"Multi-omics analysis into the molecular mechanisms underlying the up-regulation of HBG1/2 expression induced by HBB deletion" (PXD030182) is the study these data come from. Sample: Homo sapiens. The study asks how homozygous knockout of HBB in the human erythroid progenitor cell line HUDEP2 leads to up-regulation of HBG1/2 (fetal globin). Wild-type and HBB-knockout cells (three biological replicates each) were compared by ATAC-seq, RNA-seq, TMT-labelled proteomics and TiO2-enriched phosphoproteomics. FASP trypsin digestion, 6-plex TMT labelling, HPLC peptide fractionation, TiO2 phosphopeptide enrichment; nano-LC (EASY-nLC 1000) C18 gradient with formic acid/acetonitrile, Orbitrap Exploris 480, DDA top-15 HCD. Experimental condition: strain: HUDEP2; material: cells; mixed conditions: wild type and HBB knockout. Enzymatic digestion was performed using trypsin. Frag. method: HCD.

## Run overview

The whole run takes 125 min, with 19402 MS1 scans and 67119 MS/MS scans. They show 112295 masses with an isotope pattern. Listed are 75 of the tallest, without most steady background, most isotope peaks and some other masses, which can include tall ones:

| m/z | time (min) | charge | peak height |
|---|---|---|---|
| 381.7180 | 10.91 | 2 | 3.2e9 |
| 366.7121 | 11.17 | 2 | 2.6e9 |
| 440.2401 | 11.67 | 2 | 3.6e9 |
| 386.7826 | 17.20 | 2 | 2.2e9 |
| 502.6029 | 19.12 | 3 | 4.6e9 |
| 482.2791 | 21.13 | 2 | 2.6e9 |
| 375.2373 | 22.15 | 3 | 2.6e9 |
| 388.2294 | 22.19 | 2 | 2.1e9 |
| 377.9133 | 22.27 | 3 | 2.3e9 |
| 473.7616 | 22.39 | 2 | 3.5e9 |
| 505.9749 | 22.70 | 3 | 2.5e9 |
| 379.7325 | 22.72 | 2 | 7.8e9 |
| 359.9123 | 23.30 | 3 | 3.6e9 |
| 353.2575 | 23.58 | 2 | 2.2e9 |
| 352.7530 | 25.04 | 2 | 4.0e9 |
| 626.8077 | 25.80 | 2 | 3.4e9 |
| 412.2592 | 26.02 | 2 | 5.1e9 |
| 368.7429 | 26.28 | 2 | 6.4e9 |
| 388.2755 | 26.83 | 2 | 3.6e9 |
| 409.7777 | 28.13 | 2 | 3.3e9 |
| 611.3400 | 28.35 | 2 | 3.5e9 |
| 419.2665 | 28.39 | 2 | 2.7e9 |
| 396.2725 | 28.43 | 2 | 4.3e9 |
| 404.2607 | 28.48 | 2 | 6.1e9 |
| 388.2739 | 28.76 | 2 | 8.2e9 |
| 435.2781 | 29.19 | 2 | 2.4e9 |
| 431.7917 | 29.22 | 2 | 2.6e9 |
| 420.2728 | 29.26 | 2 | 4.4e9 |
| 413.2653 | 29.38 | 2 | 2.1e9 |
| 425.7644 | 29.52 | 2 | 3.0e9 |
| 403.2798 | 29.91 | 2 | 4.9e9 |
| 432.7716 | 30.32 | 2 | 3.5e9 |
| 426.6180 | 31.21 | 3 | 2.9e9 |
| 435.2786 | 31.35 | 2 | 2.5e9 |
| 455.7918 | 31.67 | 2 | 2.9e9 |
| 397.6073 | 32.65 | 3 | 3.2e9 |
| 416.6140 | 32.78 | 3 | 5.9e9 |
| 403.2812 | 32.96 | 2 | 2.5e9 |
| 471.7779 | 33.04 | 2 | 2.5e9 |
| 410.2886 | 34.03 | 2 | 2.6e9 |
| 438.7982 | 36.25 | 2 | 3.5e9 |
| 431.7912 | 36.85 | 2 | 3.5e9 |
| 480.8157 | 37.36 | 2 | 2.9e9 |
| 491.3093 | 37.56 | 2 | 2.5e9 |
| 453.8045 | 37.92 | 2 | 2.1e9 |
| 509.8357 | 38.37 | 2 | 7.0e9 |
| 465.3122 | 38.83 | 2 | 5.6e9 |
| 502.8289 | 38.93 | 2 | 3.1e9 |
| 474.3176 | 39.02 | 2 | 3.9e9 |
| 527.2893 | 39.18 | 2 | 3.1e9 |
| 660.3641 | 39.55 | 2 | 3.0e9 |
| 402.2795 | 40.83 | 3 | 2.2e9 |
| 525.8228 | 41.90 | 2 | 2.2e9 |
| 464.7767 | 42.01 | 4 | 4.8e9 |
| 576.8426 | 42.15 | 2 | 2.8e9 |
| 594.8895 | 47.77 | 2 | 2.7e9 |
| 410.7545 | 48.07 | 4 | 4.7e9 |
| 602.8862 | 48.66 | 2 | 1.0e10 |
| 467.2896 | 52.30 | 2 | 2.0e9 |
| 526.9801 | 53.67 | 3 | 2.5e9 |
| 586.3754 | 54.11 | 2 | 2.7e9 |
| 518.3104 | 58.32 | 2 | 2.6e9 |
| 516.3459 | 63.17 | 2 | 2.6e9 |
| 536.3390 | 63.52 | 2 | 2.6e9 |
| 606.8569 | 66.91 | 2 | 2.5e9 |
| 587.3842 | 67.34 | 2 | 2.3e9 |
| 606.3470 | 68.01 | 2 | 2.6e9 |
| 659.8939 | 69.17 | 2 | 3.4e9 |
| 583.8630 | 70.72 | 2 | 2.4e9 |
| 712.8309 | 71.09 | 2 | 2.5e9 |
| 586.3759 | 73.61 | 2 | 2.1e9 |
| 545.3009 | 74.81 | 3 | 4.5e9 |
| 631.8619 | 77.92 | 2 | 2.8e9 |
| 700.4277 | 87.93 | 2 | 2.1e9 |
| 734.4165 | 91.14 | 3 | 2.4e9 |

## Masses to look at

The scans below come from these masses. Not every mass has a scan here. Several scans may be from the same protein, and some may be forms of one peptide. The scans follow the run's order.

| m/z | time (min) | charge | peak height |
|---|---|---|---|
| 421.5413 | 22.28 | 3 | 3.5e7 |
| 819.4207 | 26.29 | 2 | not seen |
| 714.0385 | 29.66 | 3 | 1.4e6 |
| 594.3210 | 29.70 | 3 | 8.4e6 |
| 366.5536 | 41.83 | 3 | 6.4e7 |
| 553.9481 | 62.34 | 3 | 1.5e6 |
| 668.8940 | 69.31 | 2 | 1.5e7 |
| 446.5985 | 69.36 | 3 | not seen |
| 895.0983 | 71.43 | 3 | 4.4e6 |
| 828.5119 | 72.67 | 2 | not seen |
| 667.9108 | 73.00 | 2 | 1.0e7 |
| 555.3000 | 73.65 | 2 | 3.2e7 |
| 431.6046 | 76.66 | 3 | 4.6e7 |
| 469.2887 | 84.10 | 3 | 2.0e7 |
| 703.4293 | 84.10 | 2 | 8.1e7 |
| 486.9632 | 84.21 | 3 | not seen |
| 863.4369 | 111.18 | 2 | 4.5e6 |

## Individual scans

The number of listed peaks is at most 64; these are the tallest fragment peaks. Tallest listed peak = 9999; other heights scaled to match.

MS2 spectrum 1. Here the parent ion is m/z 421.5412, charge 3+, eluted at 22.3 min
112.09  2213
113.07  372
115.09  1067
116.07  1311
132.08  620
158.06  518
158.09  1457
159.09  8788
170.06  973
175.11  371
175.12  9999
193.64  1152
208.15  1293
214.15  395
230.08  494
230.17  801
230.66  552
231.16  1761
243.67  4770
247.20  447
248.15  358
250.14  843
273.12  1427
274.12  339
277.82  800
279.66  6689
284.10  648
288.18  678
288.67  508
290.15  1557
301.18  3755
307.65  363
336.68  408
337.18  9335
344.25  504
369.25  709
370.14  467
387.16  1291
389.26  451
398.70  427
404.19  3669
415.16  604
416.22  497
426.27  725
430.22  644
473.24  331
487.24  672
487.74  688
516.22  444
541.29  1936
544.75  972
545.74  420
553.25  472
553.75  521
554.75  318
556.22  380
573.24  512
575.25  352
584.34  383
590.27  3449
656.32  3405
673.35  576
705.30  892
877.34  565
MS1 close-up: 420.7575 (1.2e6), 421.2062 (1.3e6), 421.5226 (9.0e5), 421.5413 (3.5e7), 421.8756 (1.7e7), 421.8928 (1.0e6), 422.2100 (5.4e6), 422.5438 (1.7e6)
First choice: [+229.1629]-RGDDWNDR
Estimated confidence: high, 99%
From: Serrate RNA effector molecule homolog (SRRT, Q9BXP5)
Annotation:
112.09  2213 = Imm-R-NH3
113.07  372 = ?
115.09  1067 = ?
116.07  1311 = ?
132.08  620 = ?
158.06  518 = ?
158.09  1457 = y1-NH3
159.09  8788 = Imm-W
170.06  973 = ?
175.11  371 = ?
175.12  9999 = y1
193.64  1152 = b1 2+
208.15  1293 = ?
214.15  395 = ?
230.08  494 = ND internal
230.17  801 = intact tag
230.66  552 = ?
231.16  1761 = ?
243.67  4770 = ?
247.20  447 = ?
248.15  358 = ?
250.14  843 = ?
273.12  1427 = y2-NH3
274.12  339 = ?
277.82  800 = ?
279.66  6689 = b3 2+
284.10  648 = ?
288.18  678 = ?
288.67  508 = ?
290.15  1557 = y2
301.18  3755 = ?
307.65  363 = ?
336.68  408 = ?
337.18  9335 = b4 2+
344.25  504 = ?
369.25  709 = ?
370.14  467 = ?
387.16  1291 = y3-NH3
389.26  451 = ?
398.70  427 = ?
404.19  3669 = y3
415.16  604 = ?
416.22  497 = ?
426.27  725 = b2-NH3
430.22  644 = b5 2+
473.24  331 = ?
487.24  672 = b6 2+
487.74  688 = b6 2+ isotope
516.22  444 = ?
541.29  1936 = b3-NH3
544.75  972 = b7 2+
545.74  420 = ?
553.25  472 = ?
553.75  521 = ?
554.75  318 = ?
556.22  380 = ?
573.24  512 = y4-NH3
575.25  352 = ?
584.34  383 = ?
590.27  3449 = y4
656.32  3405 = b4-NH3
673.35  576 = b4
705.30  892 = y5
877.34  565 = y7

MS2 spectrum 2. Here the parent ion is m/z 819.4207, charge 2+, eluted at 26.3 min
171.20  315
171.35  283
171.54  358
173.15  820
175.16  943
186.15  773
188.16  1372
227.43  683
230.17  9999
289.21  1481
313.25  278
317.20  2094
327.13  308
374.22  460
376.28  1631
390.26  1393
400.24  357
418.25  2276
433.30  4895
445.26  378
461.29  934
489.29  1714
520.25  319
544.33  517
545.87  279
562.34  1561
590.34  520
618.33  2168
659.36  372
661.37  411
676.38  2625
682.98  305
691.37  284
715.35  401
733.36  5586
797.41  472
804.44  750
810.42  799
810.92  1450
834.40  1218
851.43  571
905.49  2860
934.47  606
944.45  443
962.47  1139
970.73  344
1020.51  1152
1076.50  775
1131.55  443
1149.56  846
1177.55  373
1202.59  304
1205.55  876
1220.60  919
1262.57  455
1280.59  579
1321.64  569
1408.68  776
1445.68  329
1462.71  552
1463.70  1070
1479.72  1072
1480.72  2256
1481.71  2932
First choice: [+229.1629]-STAEDTQNEGK[+229.1629]
Estimated confidence: high, 99%
From: Translation initiation factor IF-3, mitochondrial (MTIF3, Q9H2K0)
Annotation:
171.20  315 = ?
171.35  283 = ?
171.54  358 = ?
173.15  820 = ?
175.16  943 = ?
186.15  773 = ?
188.16  1372 = ?
227.43  683 = ?
230.17  9999 = intact tag
289.21  1481 = a1
313.25  278 = ?
317.20  2094 = b1
327.13  308 = ?
374.22  460 = ?
376.28  1631 = y1
390.26  1393 = a2
400.24  357 = b2-H2O
418.25  2276 = b2
433.30  4895 = y2
445.26  378 = ?
461.29  934 = a3
489.29  1714 = b3
520.25  319 = ?
544.33  517 = y3-H2O
545.87  279 = ?
562.34  1561 = y3
590.34  520 = a4
618.33  2168 = b4
659.36  372 = y4-NH3
661.37  411 = ?
676.38  2625 = y4
682.98  305 = ?
691.37  284 = ?
715.35  401 = b5-H2O
733.36  5586 = b5
797.41  472 = ?
804.44  750 = y5
810.42  799 = p-H2O 2+
810.92  1450 = p-NH3 2+
834.40  1218 = b6
851.43  571 = ?
905.49  2860 = y6
934.47  606 = a7
944.45  443 = b7-H2O
962.47  1139 = b7
970.73  344 = ?
1020.51  1152 = y7
1076.50  775 = b8
1131.55  443 = y8-H2O
1149.56  846 = y8
1177.55  373 = a9
1202.59  304 = y9-H2O
1205.55  876 = b9
1220.60  919 = y9
1262.57  455 = b10
1280.59  579 = ?
1321.64  569 = y10
1408.68  776 = ?
1445.68  329 = ?
1462.71  552 = ?
1463.70  1070 = ?
1479.72  1072 = ?
1480.72  2256 = ?
1481.71  2932 = ?

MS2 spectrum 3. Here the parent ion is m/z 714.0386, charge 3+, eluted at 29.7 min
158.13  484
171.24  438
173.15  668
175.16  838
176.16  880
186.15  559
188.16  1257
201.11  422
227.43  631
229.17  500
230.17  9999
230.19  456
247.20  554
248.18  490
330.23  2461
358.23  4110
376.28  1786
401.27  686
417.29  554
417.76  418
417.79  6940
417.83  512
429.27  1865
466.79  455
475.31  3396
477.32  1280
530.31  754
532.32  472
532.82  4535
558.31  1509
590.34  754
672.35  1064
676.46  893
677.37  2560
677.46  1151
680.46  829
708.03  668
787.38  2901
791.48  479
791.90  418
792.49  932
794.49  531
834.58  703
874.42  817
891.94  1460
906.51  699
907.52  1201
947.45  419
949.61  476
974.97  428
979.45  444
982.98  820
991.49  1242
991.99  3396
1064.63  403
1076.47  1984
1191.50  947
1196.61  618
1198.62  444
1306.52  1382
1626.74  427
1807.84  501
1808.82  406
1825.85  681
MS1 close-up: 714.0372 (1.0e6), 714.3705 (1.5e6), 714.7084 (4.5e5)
First choice: [+229.1629]-QAENDSSN[+0.9840]DDK[+229.1629]TK[+229.1629]
Estimated confidence: high, 99%
From: Serrate RNA effector molecule homolog (SRRT, Q9BXP5)
Annotation:
158.13  484 = ?
171.24  438 = ?
173.15  668 = ?
175.16  838 = ?
176.16  880 = ?
186.15  559 = ?
188.16  1257 = ?
201.11  422 = ?
227.43  631 = ?
229.17  500 = ?
230.17  9999 = intact tag
230.19  456 = ?
247.20  554 = ?
248.18  490 = ?
330.23  2461 = a1
358.23  4110 = b1
376.28  1786 = y1
401.27  686 = a2
417.29  554 = ?
417.76  418 = ?
417.79  6940 = y3 2+
417.83  512 = ?
429.27  1865 = b2
466.79  455 = y4-NH3 2+
475.31  3396 = y4 2+
477.32  1280 = y2
530.31  754 = a3
532.32  472 = ?
532.82  4535 = y5 2+
558.31  1509 = b3
590.34  754 = y6 2+
672.35  1064 = b4
676.46  893 = ?
677.37  2560 = y8 2+
677.46  1151 = ?
680.46  829 = ?
708.03  668 = p-H2O 3+
787.38  2901 = b5
791.48  479 = ?
791.90  418 = y10 2+
792.49  932 = ?
794.49  531 = ?
834.58  703 = y3
874.42  817 = b6
891.94  1460 = y12 2+
906.51  699 = ?
907.52  1201 = ?
947.45  419 = ?
949.61  476 = y4
974.97  428 = ?
979.45  444 = ?
982.98  820 = ?
991.49  1242 = ?
991.99  3396 = ?
1064.63  403 = y5
1076.47  1984 = b8
1191.50  947 = b9
1196.61  618 = ?
1198.62  444 = ?
1306.52  1382 = b10
1626.74  427 = ?
1807.84  501 = ?
1808.82  406 = ?
1825.85  681 = ?

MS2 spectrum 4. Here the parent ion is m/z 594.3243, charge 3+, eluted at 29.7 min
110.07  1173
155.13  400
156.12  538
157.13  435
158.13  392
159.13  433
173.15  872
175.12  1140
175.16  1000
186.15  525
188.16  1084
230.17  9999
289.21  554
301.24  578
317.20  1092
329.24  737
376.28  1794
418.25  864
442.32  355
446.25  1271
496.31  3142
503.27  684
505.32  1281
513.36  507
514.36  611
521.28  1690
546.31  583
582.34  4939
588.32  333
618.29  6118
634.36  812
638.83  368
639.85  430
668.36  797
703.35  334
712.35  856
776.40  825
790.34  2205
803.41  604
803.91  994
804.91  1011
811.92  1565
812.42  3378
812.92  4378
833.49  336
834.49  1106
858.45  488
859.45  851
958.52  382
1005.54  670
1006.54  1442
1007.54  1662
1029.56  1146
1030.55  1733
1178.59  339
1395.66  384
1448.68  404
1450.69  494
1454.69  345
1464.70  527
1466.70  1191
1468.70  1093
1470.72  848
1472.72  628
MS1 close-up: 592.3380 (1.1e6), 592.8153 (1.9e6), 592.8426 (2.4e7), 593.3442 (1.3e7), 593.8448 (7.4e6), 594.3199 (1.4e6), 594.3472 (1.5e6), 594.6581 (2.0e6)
First choice: [+229.1629]-SEGDGDK[+229.1629]EEK[+229.1629]
Estimated confidence: high, 99%
From: Serrate RNA effector molecule homolog (SRRT, Q9BXP5)
Annotation:
110.07  1173 = ?
155.13  400 = ?
156.12  538 = ?
157.13  435 = ?
158.13  392 = ?
159.13  433 = ?
173.15  872 = ?
175.12  1140 = ?
175.16  1000 = ?
186.15  525 = ?
188.16  1084 = ?
230.17  9999 = intact tag
289.21  554 = a1
301.24  578 = ?
317.20  1092 = b1
329.24  737 = ?
376.28  1794 = y1
418.25  864 = a2
442.32  355 = ?
446.25  1271 = b2
496.31  3142 = y4 2+
503.27  684 = b3
505.32  1281 = y2
513.36  507 = ?
514.36  611 = ?
521.28  1690 = ?
546.31  583 = ?
582.34  4939 = y6 2+
588.32  333 = p-H2O 3+
618.29  6118 = b4
634.36  812 = y3
638.83  368 = b8 2+
639.85  430 = y7 2+
668.36  797 = y8 2+
703.35  334 = b9 2+
712.35  856 = ?
776.40  825 = ?
790.34  2205 = b6
803.41  604 = ?
803.91  994 = ?
804.91  1011 = ?
811.92  1565 = ?
812.42  3378 = ?
812.92  4378 = ?
833.49  336 = ?
834.49  1106 = ?
858.45  488 = ?
859.45  851 = ?
958.52  382 = ?
1005.54  670 = ?
1006.54  1442 = ?
1007.54  1662 = ?
1029.56  1146 = ?
1030.55  1733 = ?
1178.59  339 = ?
1395.66  384 = ?
1448.68  404 = ?
1450.69  494 = ?
1454.69  345 = ?
1464.70  527 = ?
1466.70  1191 = ?
1468.70  1093 = ?
1470.72  848 = ?
1472.72  628 = ?

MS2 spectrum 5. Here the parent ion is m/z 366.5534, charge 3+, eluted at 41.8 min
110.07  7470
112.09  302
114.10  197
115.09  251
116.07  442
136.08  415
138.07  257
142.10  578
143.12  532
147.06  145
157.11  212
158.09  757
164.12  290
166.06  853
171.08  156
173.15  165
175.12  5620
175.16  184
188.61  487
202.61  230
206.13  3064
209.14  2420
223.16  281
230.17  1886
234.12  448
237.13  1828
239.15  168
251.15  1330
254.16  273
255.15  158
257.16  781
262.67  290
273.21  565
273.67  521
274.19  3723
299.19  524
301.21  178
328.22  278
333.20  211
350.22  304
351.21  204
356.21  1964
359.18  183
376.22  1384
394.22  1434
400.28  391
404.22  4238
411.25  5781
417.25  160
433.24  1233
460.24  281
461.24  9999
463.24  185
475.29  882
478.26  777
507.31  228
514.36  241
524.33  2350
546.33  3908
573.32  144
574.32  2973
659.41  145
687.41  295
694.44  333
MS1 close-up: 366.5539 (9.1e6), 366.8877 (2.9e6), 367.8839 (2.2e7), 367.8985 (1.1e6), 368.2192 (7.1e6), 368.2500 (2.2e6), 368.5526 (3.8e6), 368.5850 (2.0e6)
First choice: [+229.1629]-C[+71.0371]GIIHVR
Estimated confidence: fairly high, 90%
From: Serrate RNA effector molecule homolog (SRRT, Q9BXP5)
Annotation:
110.07  7470 = Imm-H
112.09  302 = Imm-R-NH3
114.10  197 = ?
115.09  251 = ?
116.07  442 = ?
136.08  415 = ?
138.07  257 = ?
142.10  578 = ?
143.12  532 = ?
147.06  145 = ?
157.11  212 = y1-H2O
158.09  757 = y1-NH3
164.12  290 = ?
166.06  853 = ?
171.08  156 = ?
173.15  165 = ?
175.12  5620 = y1
175.16  184 = ?
188.61  487 = ?
202.61  230 = ?
206.13  3064 = y3 2+
209.14  2420 = HV-CO internal
223.16  281 = IH-CO internal
230.17  1886 = intact tag
234.12  448 = ?
237.13  1828 = HV internal
239.15  168 = ?
251.15  1330 = IH internal
254.16  273 = ?
255.15  158 = ?
257.16  781 = y2-NH3
262.67  290 = y4 2+
273.21  565 = ?
273.67  521 = ?
274.19  3723 = y2
299.19  524 = ?
301.21  178 = ?
328.22  278 = ?
333.20  211 = ?
350.22  304 = IHV internal
351.21  204 = ?
356.21  1964 = ?
359.18  183 = ?
376.22  1384 = a1
394.22  1434 = y3-NH3
400.28  391 = ?
404.22  4238 = b1
411.25  5781 = y3
417.25  160 = ?
433.24  1233 = a2
460.24  281 = ?
461.24  9999 = b2
463.24  185 = ?
475.29  882 = ?
478.26  777 = ?
507.31  228 = y4-NH3
514.36  241 = ?
524.33  2350 = y4
546.33  3908 = a3
573.32  144 = ?
574.32  2973 = b3
659.41  145 = a4
687.41  295 = b4
694.44  333 = y6

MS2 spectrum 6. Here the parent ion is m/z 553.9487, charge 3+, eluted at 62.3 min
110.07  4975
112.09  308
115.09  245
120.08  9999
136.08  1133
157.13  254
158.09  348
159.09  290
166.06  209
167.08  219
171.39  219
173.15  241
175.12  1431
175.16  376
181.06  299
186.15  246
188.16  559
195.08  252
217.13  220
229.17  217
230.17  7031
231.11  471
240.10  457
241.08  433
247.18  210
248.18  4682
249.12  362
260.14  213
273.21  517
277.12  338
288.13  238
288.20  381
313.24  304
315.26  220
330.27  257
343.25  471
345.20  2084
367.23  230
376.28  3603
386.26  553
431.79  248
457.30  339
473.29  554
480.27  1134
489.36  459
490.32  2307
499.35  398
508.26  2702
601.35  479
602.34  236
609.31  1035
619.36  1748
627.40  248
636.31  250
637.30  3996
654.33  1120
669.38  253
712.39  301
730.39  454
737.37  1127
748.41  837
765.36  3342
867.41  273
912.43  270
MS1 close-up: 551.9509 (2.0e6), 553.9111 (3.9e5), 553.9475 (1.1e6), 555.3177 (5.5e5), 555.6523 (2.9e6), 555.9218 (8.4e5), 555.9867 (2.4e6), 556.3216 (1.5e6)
First choice: [+229.1629]-DYEQFEENK[+229.1629]
Estimated confidence: high, 99%
From: E3 ubiquitin-protein ligase MSL2 (MSL2, Q9HCI7)
Annotation:
110.07  4975 = ?
112.09  308 = ?
115.09  245 = ?
120.08  9999 = Imm-F
136.08  1133 = Imm-Y
157.13  254 = ?
158.09  348 = ?
159.09  290 = ?
166.06  209 = ?
167.08  219 = ?
171.39  219 = ?
173.15  241 = ?
175.12  1431 = ?
175.16  376 = ?
181.06  299 = ?
186.15  246 = ?
188.16  559 = ?
195.08  252 = ?
217.13  220 = ?
229.17  217 = ?
230.17  7031 = intact tag
231.11  471 = ?
240.10  457 = ?
241.08  433 = ?
247.18  210 = ?
248.18  4682 = ?
249.12  362 = FE-CO internal
260.14  213 = ?
273.21  517 = ?
277.12  338 = FE internal
288.13  238 = ?
288.20  381 = ?
313.24  304 = ?
315.26  220 = ?
330.27  257 = ?
343.25  471 = ?
345.20  2084 = b1
367.23  230 = ?
376.28  3603 = y1
386.26  553 = ?
431.79  248 = ?
457.30  339 = ?
473.29  554 = y2-NH3
480.27  1134 = a2
489.36  459 = ?
490.32  2307 = y2
499.35  398 = ?
508.26  2702 = b2
601.35  479 = y3-H2O
602.34  236 = y3-NH3
609.31  1035 = a3
619.36  1748 = y3
627.40  248 = ?
636.31  250 = ?
637.30  3996 = b3
654.33  1120 = ?
669.38  253 = ?
712.39  301 = ?
730.39  454 = y4-H2O
737.37  1127 = a4
748.41  837 = y4
765.36  3342 = b4
867.41  273 = ?
912.43  270 = b5

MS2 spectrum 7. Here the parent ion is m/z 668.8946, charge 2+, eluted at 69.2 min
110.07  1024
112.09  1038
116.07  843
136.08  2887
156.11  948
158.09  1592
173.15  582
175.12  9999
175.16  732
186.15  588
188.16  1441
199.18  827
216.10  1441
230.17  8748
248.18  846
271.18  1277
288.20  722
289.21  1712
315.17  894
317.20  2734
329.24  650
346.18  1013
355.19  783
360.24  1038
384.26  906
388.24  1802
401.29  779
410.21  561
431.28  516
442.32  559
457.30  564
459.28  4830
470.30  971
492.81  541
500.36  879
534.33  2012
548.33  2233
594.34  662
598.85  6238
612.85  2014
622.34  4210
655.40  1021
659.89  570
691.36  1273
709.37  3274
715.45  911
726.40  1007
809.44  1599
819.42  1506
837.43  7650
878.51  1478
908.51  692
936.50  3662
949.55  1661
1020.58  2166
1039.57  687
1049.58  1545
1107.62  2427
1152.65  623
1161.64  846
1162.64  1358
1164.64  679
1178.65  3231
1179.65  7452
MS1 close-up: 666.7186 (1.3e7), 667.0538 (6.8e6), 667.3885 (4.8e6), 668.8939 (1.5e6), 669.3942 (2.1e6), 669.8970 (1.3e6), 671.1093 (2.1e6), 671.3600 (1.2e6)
First choice: [+229.1629]-SAAYSQVLLR
Estimated confidence: high, 99%
From: HAUS augmin-like complex subunit 4 (HAUS4, Q9H6D7)
Annotation:
110.07  1024 = ?
112.09  1038 = Imm-R-NH3
116.07  843 = ?
136.08  2887 = Imm-Y
156.11  948 = ?
158.09  1592 = y1-NH3
173.15  582 = ?
175.12  9999 = y1
175.16  732 = ?
186.15  588 = ?
188.16  1441 = ?
199.18  827 = ?
216.10  1441 = SQ internal
230.17  8748 = intact tag
248.18  846 = ?
271.18  1277 = y2-NH3
288.20  722 = y2
289.21  1712 = a1
315.17  894 = SQV internal
317.20  2734 = b1
329.24  650 = ?
346.18  1013 = ?
355.19  783 = ?
360.24  1038 = a2
384.26  906 = y3-NH3
388.24  1802 = b2
401.29  779 = y3
410.21  561 = ?
431.28  516 = a3
442.32  559 = ?
457.30  564 = ?
459.28  4830 = b3
470.30  971 = ?
492.81  541 = ?
500.36  879 = y4
534.33  2012 = ?
548.33  2233 = ?
594.34  662 = a4
598.85  6238 = ?
612.85  2014 = ?
622.34  4210 = b4
655.40  1021 = ?
659.89  570 = p-H2O 2+
691.36  1273 = b5-H2O
709.37  3274 = b5
715.45  911 = y6
726.40  1007 = ?
809.44  1599 = a6
819.42  1506 = b6-H2O
837.43  7650 = b6
878.51  1478 = y7
908.51  692 = a7
936.50  3662 = b7
949.55  1661 = y8
1020.58  2166 = y9
1039.57  687 = ?
1049.58  1545 = b8
1107.62  2427 = ?
1152.65  623 = ?
1161.64  846 = ?
1162.64  1358 = ?
1164.64  679 = ?
1178.65  3231 = ?
1179.65  7452 = ?

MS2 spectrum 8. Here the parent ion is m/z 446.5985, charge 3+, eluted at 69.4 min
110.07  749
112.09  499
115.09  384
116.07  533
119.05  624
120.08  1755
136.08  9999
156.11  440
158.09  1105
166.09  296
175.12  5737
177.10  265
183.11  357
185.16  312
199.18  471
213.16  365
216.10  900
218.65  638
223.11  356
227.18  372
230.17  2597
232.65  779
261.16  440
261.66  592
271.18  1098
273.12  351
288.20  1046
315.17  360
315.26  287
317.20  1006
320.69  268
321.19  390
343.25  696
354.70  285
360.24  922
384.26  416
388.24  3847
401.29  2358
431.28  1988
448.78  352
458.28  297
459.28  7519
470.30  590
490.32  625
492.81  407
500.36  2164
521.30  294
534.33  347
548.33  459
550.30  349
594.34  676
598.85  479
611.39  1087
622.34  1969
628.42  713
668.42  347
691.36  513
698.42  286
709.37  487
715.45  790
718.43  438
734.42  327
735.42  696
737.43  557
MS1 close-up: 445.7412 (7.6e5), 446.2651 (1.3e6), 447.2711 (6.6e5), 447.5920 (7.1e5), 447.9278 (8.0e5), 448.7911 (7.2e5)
First choice: [+229.1629]-SAAYSQVLLR as its M+1 isotope
Estimated confidence: high, 99%
From: HAUS augmin-like complex subunit 4 (HAUS4, Q9H6D7)
Annotation:
110.07  749 = ?
112.09  499 = Imm-R-NH3
115.09  384 = ?
116.07  533 = ?
119.05  624 = ?
120.08  1755 = ?
136.08  9999 = Imm-Y
156.11  440 = ?
158.09  1105 = y1-NH3
166.09  296 = ?
175.12  5737 = y1
177.10  265 = ?
183.11  357 = ?
185.16  312 = VL-CO internal
199.18  471 = LL-CO internal
213.16  365 = VL internal
216.10  900 = SQ internal
218.65  638 = ?
223.11  356 = ?
227.18  372 = LL internal
230.17  2597 = intact tag
232.65  779 = ?
261.16  440 = ?
261.66  592 = ?
271.18  1098 = y2-NH3
273.12  351 = ?
288.20  1046 = y2
315.17  360 = SQV internal
315.26  287 = ?
317.20  1006 = b1
320.69  268 = ?
321.19  390 = ?
343.25  696 = ?
354.70  285 = ?
360.24  922 = a2
384.26  416 = y3-NH3
388.24  3847 = b2
401.29  2358 = y3
431.28  1988 = a3
448.78  352 = ?
458.28  297 = ?
459.28  7519 = b3
470.30  590 = ?
490.32  625 = ?
492.81  407 = ?
500.36  2164 = y4
521.30  294 = ?
534.33  347 = ?
548.33  459 = ?
550.30  349 = ?
594.34  676 = a4
598.85  479 = ?
611.39  1087 = y5-NH3
622.34  1969 = b4
628.42  713 = y5
668.42  347 = ?
691.36  513 = b5-H2O
698.42  286 = y6-NH3
709.37  487 = b5
715.45  790 = y6
718.43  438 = ?
734.42  327 = ?
735.42  696 = ?
737.43  557 = ?

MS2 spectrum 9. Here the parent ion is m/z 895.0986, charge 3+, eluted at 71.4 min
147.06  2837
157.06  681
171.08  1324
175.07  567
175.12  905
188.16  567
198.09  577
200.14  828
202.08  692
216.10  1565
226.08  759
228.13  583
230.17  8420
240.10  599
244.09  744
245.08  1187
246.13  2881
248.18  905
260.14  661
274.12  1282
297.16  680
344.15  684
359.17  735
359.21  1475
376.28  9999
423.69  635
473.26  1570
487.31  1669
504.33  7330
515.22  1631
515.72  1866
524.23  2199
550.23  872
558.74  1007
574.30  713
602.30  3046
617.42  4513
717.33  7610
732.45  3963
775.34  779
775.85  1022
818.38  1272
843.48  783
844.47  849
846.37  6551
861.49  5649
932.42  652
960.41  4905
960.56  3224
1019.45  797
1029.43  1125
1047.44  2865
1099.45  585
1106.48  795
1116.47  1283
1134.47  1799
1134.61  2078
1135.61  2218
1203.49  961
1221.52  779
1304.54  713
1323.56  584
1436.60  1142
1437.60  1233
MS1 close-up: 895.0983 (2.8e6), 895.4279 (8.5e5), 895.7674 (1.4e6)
First choice: [+229.1629]-ENEDENSSSTNLC[+71.0371]VEDLQK[+229.1629]
Estimated confidence: fairly high, 90%
From: Lymphoid-specific helicase (HELLS, Q9NRZ9)
Annotation:
147.06  2837 = ?
157.06  681 = SS-H2O internal
171.08  1324 = ?
175.07  567 = SS internal
175.12  905 = ?
188.16  567 = ?
198.09  577 = TN-H2O internal
200.14  828 = NL-CO internal
202.08  692 = NS internal
216.10  1565 = TN internal
226.08  759 = NE-H2O internal
228.13  583 = NL internal
230.17  8420 = intact tag
240.10  599 = ?
244.09  744 = NE internal
245.08  1187 = ED internal
246.13  2881 = C[+71.0371]V-CO internal
248.18  905 = ?
260.14  661 = ?
274.12  1282 = C[+71.0371]V internal
297.16  680 = ?
344.15  684 = VED internal
359.17  735 = ?
359.21  1475 = b1
376.28  9999 = y1
423.69  635 = ?
473.26  1570 = b2
487.31  1669 = y2-NH3
504.33  7330 = y2
515.22  1631 = ?
515.72  1866 = ?
524.23  2199 = ?
550.23  872 = ?
558.74  1007 = ?
574.30  713 = a3
602.30  3046 = b3
617.42  4513 = y3
717.33  7610 = b4
732.45  3963 = y4
775.34  779 = ?
775.85  1022 = ?
818.38  1272 = a5
843.48  783 = y5-H2O
844.47  849 = y5-H2O isotope
846.37  6551 = b5
861.49  5649 = y5
932.42  652 = a6
960.41  4905 = b6
960.56  3224 = y6
1019.45  797 = a7
1029.43  1125 = b7-H2O
1047.44  2865 = b7
1099.45  585 = ?
1106.48  795 = a8
1116.47  1283 = b8-H2O
1134.47  1799 = b8
1134.61  2078 = y7
1135.61  2218 = y7 isotope
1203.49  961 = b9-H2O
1221.52  779 = b9
1304.54  713 = b10-H2O
1323.56  584 = ?
1436.60  1142 = b11
1437.60  1233 = b11 isotope

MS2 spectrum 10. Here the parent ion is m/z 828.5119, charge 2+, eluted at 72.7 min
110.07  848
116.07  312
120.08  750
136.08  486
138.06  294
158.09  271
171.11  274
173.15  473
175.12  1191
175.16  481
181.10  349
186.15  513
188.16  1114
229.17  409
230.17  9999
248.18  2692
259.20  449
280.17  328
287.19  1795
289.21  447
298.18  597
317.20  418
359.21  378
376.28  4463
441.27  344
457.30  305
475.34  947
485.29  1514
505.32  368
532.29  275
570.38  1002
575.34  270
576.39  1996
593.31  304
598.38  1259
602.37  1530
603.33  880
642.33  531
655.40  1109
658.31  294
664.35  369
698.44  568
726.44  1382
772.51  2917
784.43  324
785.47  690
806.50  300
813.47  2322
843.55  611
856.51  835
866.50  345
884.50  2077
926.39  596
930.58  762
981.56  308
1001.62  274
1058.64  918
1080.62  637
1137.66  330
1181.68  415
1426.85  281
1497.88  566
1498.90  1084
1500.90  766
First choice: [+229.1629]-GPTLGASAPVTVK[+229.1629]
Estimated confidence: high, 99%
From: E3 ubiquitin-protein ligase MSL2 (MSL2, Q9HCI7)
Annotation:
110.07  848 = ?
116.07  312 = ?
120.08  750 = ?
136.08  486 = ?
138.06  294 = ?
158.09  271 = ?
171.11  274 = LG internal
173.15  473 = ?
175.12  1191 = ?
175.16  481 = ?
181.10  349 = ?
186.15  513 = ?
188.16  1114 = ?
229.17  409 = ?
230.17  9999 = intact tag
248.18  2692 = ?
259.20  449 = a1
280.17  328 = PVT-H2O internal
287.19  1795 = b1
289.21  447 = ?
298.18  597 = PVT internal
317.20  418 = ?
359.21  378 = ?
376.28  4463 = y1
441.27  344 = ?
457.30  305 = a3
475.34  947 = y2
485.29  1514 = b3
505.32  368 = ?
532.29  275 = ?
570.38  1002 = a4
575.34  270 = ?
576.39  1996 = y3
593.31  304 = ?
598.38  1259 = b4
602.37  1530 = ?
603.33  880 = ?
642.33  531 = ?
655.40  1109 = b5
658.31  294 = ?
664.35  369 = ?
698.44  568 = a6
726.44  1382 = b6
772.51  2917 = y5
784.43  324 = ?
785.47  690 = a7
806.50  300 = ?
813.47  2322 = b7
843.55  611 = y6
856.51  835 = a8
866.50  345 = b8-H2O
884.50  2077 = b8
926.39  596 = ?
930.58  762 = y7
981.56  308 = b9
1001.62  274 = y8
1058.64  918 = y9
1080.62  637 = b10
1137.66  330 = ?
1181.68  415 = b11
1426.85  281 = ?
1497.88  566 = ?
1498.90  1084 = ?
1500.90  766 = ?

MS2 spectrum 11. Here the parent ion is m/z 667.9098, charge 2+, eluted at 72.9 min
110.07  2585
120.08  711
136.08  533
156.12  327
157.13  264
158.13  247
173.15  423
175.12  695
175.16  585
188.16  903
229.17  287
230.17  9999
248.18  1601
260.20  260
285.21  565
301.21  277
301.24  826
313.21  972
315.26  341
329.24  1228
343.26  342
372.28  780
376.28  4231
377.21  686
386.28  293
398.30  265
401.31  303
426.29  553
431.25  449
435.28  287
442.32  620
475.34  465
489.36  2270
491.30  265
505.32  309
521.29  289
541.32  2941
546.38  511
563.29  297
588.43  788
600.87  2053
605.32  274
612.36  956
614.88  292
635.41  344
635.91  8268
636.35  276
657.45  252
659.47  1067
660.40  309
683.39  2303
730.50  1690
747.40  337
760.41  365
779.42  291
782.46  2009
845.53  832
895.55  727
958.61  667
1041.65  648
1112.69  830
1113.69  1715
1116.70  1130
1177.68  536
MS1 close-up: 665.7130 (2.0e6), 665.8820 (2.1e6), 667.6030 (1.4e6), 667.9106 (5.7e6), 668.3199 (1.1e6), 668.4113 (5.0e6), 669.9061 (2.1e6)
First choice: [+229.1629]-M[+15.9949]LDAAVIK[+229.1629]
Estimated confidence: high, 99%
From: Serrate RNA effector molecule homolog (SRRT, Q9BXP5)
Annotation:
110.07  2585 = ?
120.08  711 = ?
136.08  533 = ?
156.12  327 = ?
157.13  264 = ?
158.13  247 = ?
173.15  423 = ?
175.12  695 = ?
175.16  585 = ?
188.16  903 = ?
229.17  287 = ?
230.17  9999 = intact tag
248.18  1601 = ?
260.20  260 = ?
285.21  565 = ?
301.21  277 = ?
301.24  826 = ?
313.21  972 = ?
315.26  341 = ?
329.24  1228 = ?
343.26  342 = ?
372.28  780 = ?
376.28  4231 = y1
377.21  686 = b1
386.28  293 = ?
398.30  265 = ?
401.31  303 = ?
426.29  553 = b2-CH4SO
431.25  449 = ?
435.28  287 = ?
442.32  620 = ?
475.34  465 = ?
489.36  2270 = y2
491.30  265 = ?
505.32  309 = ?
521.29  289 = ?
541.32  2941 = b3-CH4SO
546.38  511 = ?
563.29  297 = ?
588.43  788 = y3
600.87  2053 = ?
605.32  274 = b3
612.36  956 = b4-CH4SO
614.88  292 = ?
635.41  344 = ?
635.91  8268 = p-CH4SO 2+
636.35  276 = ?
657.45  252 = ?
659.47  1067 = y4
660.40  309 = ?
683.39  2303 = b5-CH4SO
730.50  1690 = y5
747.40  337 = b5
760.41  365 = ?
779.42  291 = ?
782.46  2009 = b6-CH4SO
845.53  832 = y6
895.55  727 = b7-CH4SO
958.61  667 = y7
1041.65  648 = ?
1112.69  830 = ?
1113.69  1715 = ?
1116.70  1130 = ?
1177.68  536 = ?

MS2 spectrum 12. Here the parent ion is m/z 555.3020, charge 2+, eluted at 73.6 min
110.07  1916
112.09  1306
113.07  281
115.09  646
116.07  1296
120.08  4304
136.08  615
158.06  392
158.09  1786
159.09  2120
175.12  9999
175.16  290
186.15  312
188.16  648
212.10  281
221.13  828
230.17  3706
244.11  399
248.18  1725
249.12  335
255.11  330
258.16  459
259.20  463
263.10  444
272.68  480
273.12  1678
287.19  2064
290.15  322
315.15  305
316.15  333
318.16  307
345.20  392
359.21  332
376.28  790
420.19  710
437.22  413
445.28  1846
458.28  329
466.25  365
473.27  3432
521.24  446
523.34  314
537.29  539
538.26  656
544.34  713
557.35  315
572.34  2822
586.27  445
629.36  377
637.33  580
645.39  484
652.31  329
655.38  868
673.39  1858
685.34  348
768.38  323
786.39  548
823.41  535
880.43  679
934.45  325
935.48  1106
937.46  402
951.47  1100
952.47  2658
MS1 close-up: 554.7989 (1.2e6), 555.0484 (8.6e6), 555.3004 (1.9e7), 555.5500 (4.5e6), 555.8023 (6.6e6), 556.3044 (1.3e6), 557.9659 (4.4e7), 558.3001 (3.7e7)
First choice: [+229.1629]-GWVTFDR
Estimated confidence: high, 99%
From: Serrate RNA effector molecule homolog (SRRT, Q9BXP5)
Annotation:
110.07  1916 = ?
112.09  1306 = Imm-R-NH3
113.07  281 = ?
115.09  646 = ?
116.07  1296 = ?
120.08  4304 = Imm-F
136.08  615 = ?
158.06  392 = ?
158.09  1786 = y1-NH3
159.09  2120 = Imm-W
175.12  9999 = y1
175.16  290 = ?
186.15  312 = ?
188.16  648 = ?
212.10  281 = ?
221.13  828 = TF-CO internal
230.17  3706 = intact tag
244.11  399 = ?
248.18  1725 = ?
249.12  335 = TF internal
255.11  330 = ?
258.16  459 = ?
259.20  463 = a1
263.10  444 = FD internal
272.68  480 = ?
273.12  1678 = y2-NH3
287.19  2064 = b1
290.15  322 = y2
315.15  305 = ?
316.15  333 = ?
318.16  307 = ?
345.20  392 = ?
359.21  332 = ?
376.28  790 = ?
420.19  710 = y3-NH3
437.22  413 = y3
445.28  1846 = a2
458.28  329 = ?
466.25  365 = ?
473.27  3432 = b2
521.24  446 = y4-NH3
523.34  314 = ?
537.29  539 = ?
538.26  656 = y4
544.34  713 = a3
557.35  315 = ?
572.34  2822 = b3
586.27  445 = ?
629.36  377 = ?
637.33  580 = y5
645.39  484 = a4
652.31  329 = ?
655.38  868 = b4-H2O
673.39  1858 = b4
685.34  348 = ?
768.38  323 = ?
786.39  548 = ?
823.41  535 = y6
880.43  679 = ?
934.45  325 = ?
935.48  1106 = b6
937.46  402 = ?
951.47  1100 = ?
952.47  2658 = ?

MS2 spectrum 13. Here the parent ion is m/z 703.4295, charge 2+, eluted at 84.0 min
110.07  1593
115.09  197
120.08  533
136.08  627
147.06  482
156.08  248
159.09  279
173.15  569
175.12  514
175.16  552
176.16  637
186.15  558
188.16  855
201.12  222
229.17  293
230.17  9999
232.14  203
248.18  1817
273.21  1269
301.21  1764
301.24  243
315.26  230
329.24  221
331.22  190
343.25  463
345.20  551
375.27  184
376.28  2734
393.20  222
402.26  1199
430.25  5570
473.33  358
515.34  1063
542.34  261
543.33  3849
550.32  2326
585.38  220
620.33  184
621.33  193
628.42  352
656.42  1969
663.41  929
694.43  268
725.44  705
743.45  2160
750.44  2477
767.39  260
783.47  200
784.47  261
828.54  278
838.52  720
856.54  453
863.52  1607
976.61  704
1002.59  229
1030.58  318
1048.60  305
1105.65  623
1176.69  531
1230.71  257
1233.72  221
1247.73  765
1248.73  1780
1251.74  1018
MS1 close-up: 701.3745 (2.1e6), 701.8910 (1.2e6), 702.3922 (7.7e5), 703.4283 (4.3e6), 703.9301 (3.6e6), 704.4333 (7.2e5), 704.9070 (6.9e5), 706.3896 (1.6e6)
First choice: [+229.1629]-AEIISLC[+71.0371]K[+229.1629]
Estimated confidence: fairly high, 90%
From: Serrate RNA effector molecule homolog (SRRT, Q9BXP5)
Annotation:
110.07  1593 = ?
115.09  197 = ?
120.08  533 = ?
136.08  627 = ?
147.06  482 = ?
156.08  248 = ?
159.09  279 = ?
173.15  569 = ?
175.12  514 = ?
175.16  552 = ?
176.16  637 = ?
186.15  558 = ?
188.16  855 = ?
201.12  222 = IS internal
229.17  293 = ?
230.17  9999 = intact tag
232.14  203 = ?
248.18  1817 = ?
273.21  1269 = a1
301.21  1764 = b1
301.24  243 = ?
315.26  230 = ?
329.24  221 = ?
331.22  190 = ?
343.25  463 = ?
345.20  551 = ?
375.27  184 = ?
376.28  2734 = y1
393.20  222 = ?
402.26  1199 = a2
430.25  5570 = b2
473.33  358 = ?
515.34  1063 = a3
542.34  261 = ?
543.33  3849 = b3
550.32  2326 = y2
585.38  220 = ?
620.33  184 = ?
621.33  193 = ?
628.42  352 = a4
656.42  1969 = b4
663.41  929 = y3
694.43  268 = p-H2O 2+
725.44  705 = b5-H2O
743.45  2160 = b5
750.44  2477 = y4
767.39  260 = ?
783.47  200 = ?
784.47  261 = ?
828.54  278 = a6
838.52  720 = b6-H2O
856.54  453 = b6
863.52  1607 = y5
976.61  704 = y6
1002.59  229 = a7
1030.58  318 = b7
1048.60  305 = ?
1105.65  623 = y7
1176.69  531 = ?
1230.71  257 = ?
1233.72  221 = ?
1247.73  765 = ?
1248.73  1780 = ?
1251.74  1018 = ?

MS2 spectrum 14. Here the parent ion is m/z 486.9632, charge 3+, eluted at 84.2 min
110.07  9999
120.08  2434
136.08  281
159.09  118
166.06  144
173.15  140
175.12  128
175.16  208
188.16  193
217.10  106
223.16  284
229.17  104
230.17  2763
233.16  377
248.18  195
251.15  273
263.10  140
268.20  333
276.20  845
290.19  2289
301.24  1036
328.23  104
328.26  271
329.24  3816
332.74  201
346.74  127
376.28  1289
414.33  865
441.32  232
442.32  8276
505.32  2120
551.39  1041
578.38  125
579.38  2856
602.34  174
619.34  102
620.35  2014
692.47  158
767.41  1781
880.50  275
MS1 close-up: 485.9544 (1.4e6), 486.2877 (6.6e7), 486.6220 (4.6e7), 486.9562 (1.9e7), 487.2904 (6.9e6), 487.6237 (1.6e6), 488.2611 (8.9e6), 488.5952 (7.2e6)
First choice: [+229.1629]-VIHLFDEK[+229.1629]
Estimated confidence: high, 99%
From: Translation initiation factor IF-3, mitochondrial (MTIF3, Q9H2K0)
Annotation:
110.07  9999 = Imm-H
120.08  2434 = Imm-F
136.08  281 = ?
159.09  118 = ?
166.06  144 = ?
173.15  140 = ?
175.12  128 = ?
175.16  208 = ?
188.16  193 = ?
217.10  106 = ?
223.16  284 = IH-CO internal
229.17  104 = ?
230.17  2763 = intact tag
233.16  377 = ?
248.18  195 = ?
251.15  273 = IH internal
263.10  140 = FD internal
268.20  333 = ?
276.20  845 = ?
290.19  2289 = b3 2+
301.24  1036 = a1
328.23  104 = ?
328.26  271 = ?
329.24  3816 = b1
332.74  201 = ?
346.74  127 = b4 2+
376.28  1289 = y1
414.33  865 = a2
441.32  232 = ?
442.32  8276 = b2
505.32  2120 = y2
551.39  1041 = a3
578.38  125 = ?
579.38  2856 = b3
602.34  174 = y3-H2O
619.34  102 = ?
620.35  2014 = y3
692.47  158 = b4
767.41  1781 = y4
880.50  275 = y5

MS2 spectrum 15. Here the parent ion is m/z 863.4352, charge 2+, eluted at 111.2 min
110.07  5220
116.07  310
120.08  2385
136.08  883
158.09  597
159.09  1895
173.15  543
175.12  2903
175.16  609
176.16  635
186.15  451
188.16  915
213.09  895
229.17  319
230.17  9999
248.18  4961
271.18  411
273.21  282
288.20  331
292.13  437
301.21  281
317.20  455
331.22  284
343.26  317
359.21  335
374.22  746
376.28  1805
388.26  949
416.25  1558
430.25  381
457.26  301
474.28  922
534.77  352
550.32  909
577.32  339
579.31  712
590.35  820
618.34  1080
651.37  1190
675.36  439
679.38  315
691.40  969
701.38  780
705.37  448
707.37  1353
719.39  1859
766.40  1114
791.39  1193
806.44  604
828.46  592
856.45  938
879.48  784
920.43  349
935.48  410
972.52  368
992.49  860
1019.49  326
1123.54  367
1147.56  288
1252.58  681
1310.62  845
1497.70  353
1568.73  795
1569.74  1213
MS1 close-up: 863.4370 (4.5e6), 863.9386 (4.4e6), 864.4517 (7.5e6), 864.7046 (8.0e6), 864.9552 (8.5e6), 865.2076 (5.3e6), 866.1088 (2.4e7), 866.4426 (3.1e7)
First choice: [+229.1629]-WYQVEGMEWLR
Estimated confidence: high, 99%
From: Lymphoid-specific helicase (HELLS, Q9NRZ9)
Annotation:
110.07  5220 = ?
116.07  310 = ?
120.08  2385 = ?
136.08  883 = Imm-Y
158.09  597 = y1-NH3
159.09  1895 = Imm-W
173.15  543 = ?
175.12  2903 = y1
175.16  609 = ?
176.16  635 = ?
186.15  451 = ?
188.16  915 = ?
213.09  895 = ?
229.17  319 = ?
230.17  9999 = intact tag
248.18  4961 = ?
271.18  411 = y2-NH3
273.21  282 = ?
288.20  331 = y2
292.13  437 = ?
301.21  281 = ?
317.20  455 = ?
331.22  284 = ?
343.26  317 = ?
359.21  335 = ?
374.22  746 = ?
376.28  1805 = ?
388.26  949 = a1
416.25  1558 = b1
430.25  381 = ?
457.26  301 = y3-NH3
474.28  922 = y3
534.77  352 = ?
550.32  909 = ?
577.32  339 = ?
579.31  712 = b2
590.35  820 = ?
618.34  1080 = ?
651.37  1190 = ?
675.36  439 = ?
679.38  315 = a3
691.40  969 = ?
701.38  780 = ?
705.37  448 = ?
707.37  1353 = b3
719.39  1859 = ?
766.40  1114 = ?
791.39  1193 = y6
806.44  604 = b4
828.46  592 = ?
856.45  938 = ?
879.48  784 = ?
920.43  349 = y7
935.48  410 = b5
972.52  368 = ?
992.49  860 = ?
1019.49  326 = y8
1123.54  367 = b7
1147.56  288 = y9
1252.58  681 = b8
1310.62  845 = y10
1497.70  353 = ?
1568.73  795 = ?
1569.74  1213 = ?

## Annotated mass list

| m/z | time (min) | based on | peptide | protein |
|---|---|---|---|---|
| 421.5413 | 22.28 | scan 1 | [+229.1629]-RGDDWNDR | SRRT |
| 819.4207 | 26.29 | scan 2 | [+229.1629]-STAEDTQNEGK[+229.1629] | MTIF3 |
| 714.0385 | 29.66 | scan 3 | [+229.1629]-QAENDSSN[+0.9840]DDK[+229.1629]TK[+229.1629] | SRRT |
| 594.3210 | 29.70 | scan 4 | [+229.1629]-SEGDGDK[+229.1629]EEK[+229.1629] | SRRT |
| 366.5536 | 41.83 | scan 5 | [+229.1629]-C[+71.0371]GIIHVR | SRRT |
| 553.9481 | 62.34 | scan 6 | [+229.1629]-DYEQFEENK[+229.1629] | MSL2 |
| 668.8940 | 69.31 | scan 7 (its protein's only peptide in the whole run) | [+229.1629]-SAAYSQVLLR | HAUS4 (rests on one peptide) |
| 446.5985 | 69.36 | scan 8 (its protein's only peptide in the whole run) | [+229.1629]-SAAYSQVLLR as its M+1 isotope | HAUS4 (rests on one peptide) |
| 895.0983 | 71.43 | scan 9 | [+229.1629]-ENEDENSSSTNLC[+71.0371]VEDLQK[+229.1629] | HELLS |
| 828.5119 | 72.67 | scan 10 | [+229.1629]-GPTLGASAPVTVK[+229.1629] | MSL2 |
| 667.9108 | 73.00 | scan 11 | [+229.1629]-M[+15.9949]LDAAVIK[+229.1629] | SRRT |
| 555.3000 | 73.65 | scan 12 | [+229.1629]-GWVTFDR | SRRT |
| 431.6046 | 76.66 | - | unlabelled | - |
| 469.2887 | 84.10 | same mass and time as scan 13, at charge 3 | [+229.1629]-AEIISLC[+71.0371]K[+229.1629] | SRRT |
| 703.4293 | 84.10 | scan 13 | [+229.1629]-AEIISLC[+71.0371]K[+229.1629] | SRRT |
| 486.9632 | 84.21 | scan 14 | [+229.1629]-VIHLFDEK[+229.1629] | MTIF3 |
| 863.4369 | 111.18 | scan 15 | [+229.1629]-WYQVEGMEWLR | HELLS |

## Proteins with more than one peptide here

- Scans 1, 3, 4, 5, 11, 12 and 13: 7 peptides of Serrate RNA effector molecule homolog (SRRT, Q9BXP5). These scans cover residues 34-41, 249-256, 314-326, 328-337, 435-442, 465-471 and 640-646 of its 876 residues.
- Scans 2 and 14: 2 peptides of Translation initiation factor IF-3, mitochondrial (MTIF3, Q9H2K0). These scans cover residues 56-66 and 86-93 of its 278 residues.
- Scans 6 and 10: 2 peptides of E3 ubiquitin-protein ligase MSL2 (MSL2, Q9HCI7). These scans cover residues 86-94 and 363-375 of its 577 residues.
- Scans 9 and 15: 2 peptides of Lymphoid-specific helicase (HELLS, Q9NRZ9). These scans cover residues 157-175 and 225-235 of its 838 residues.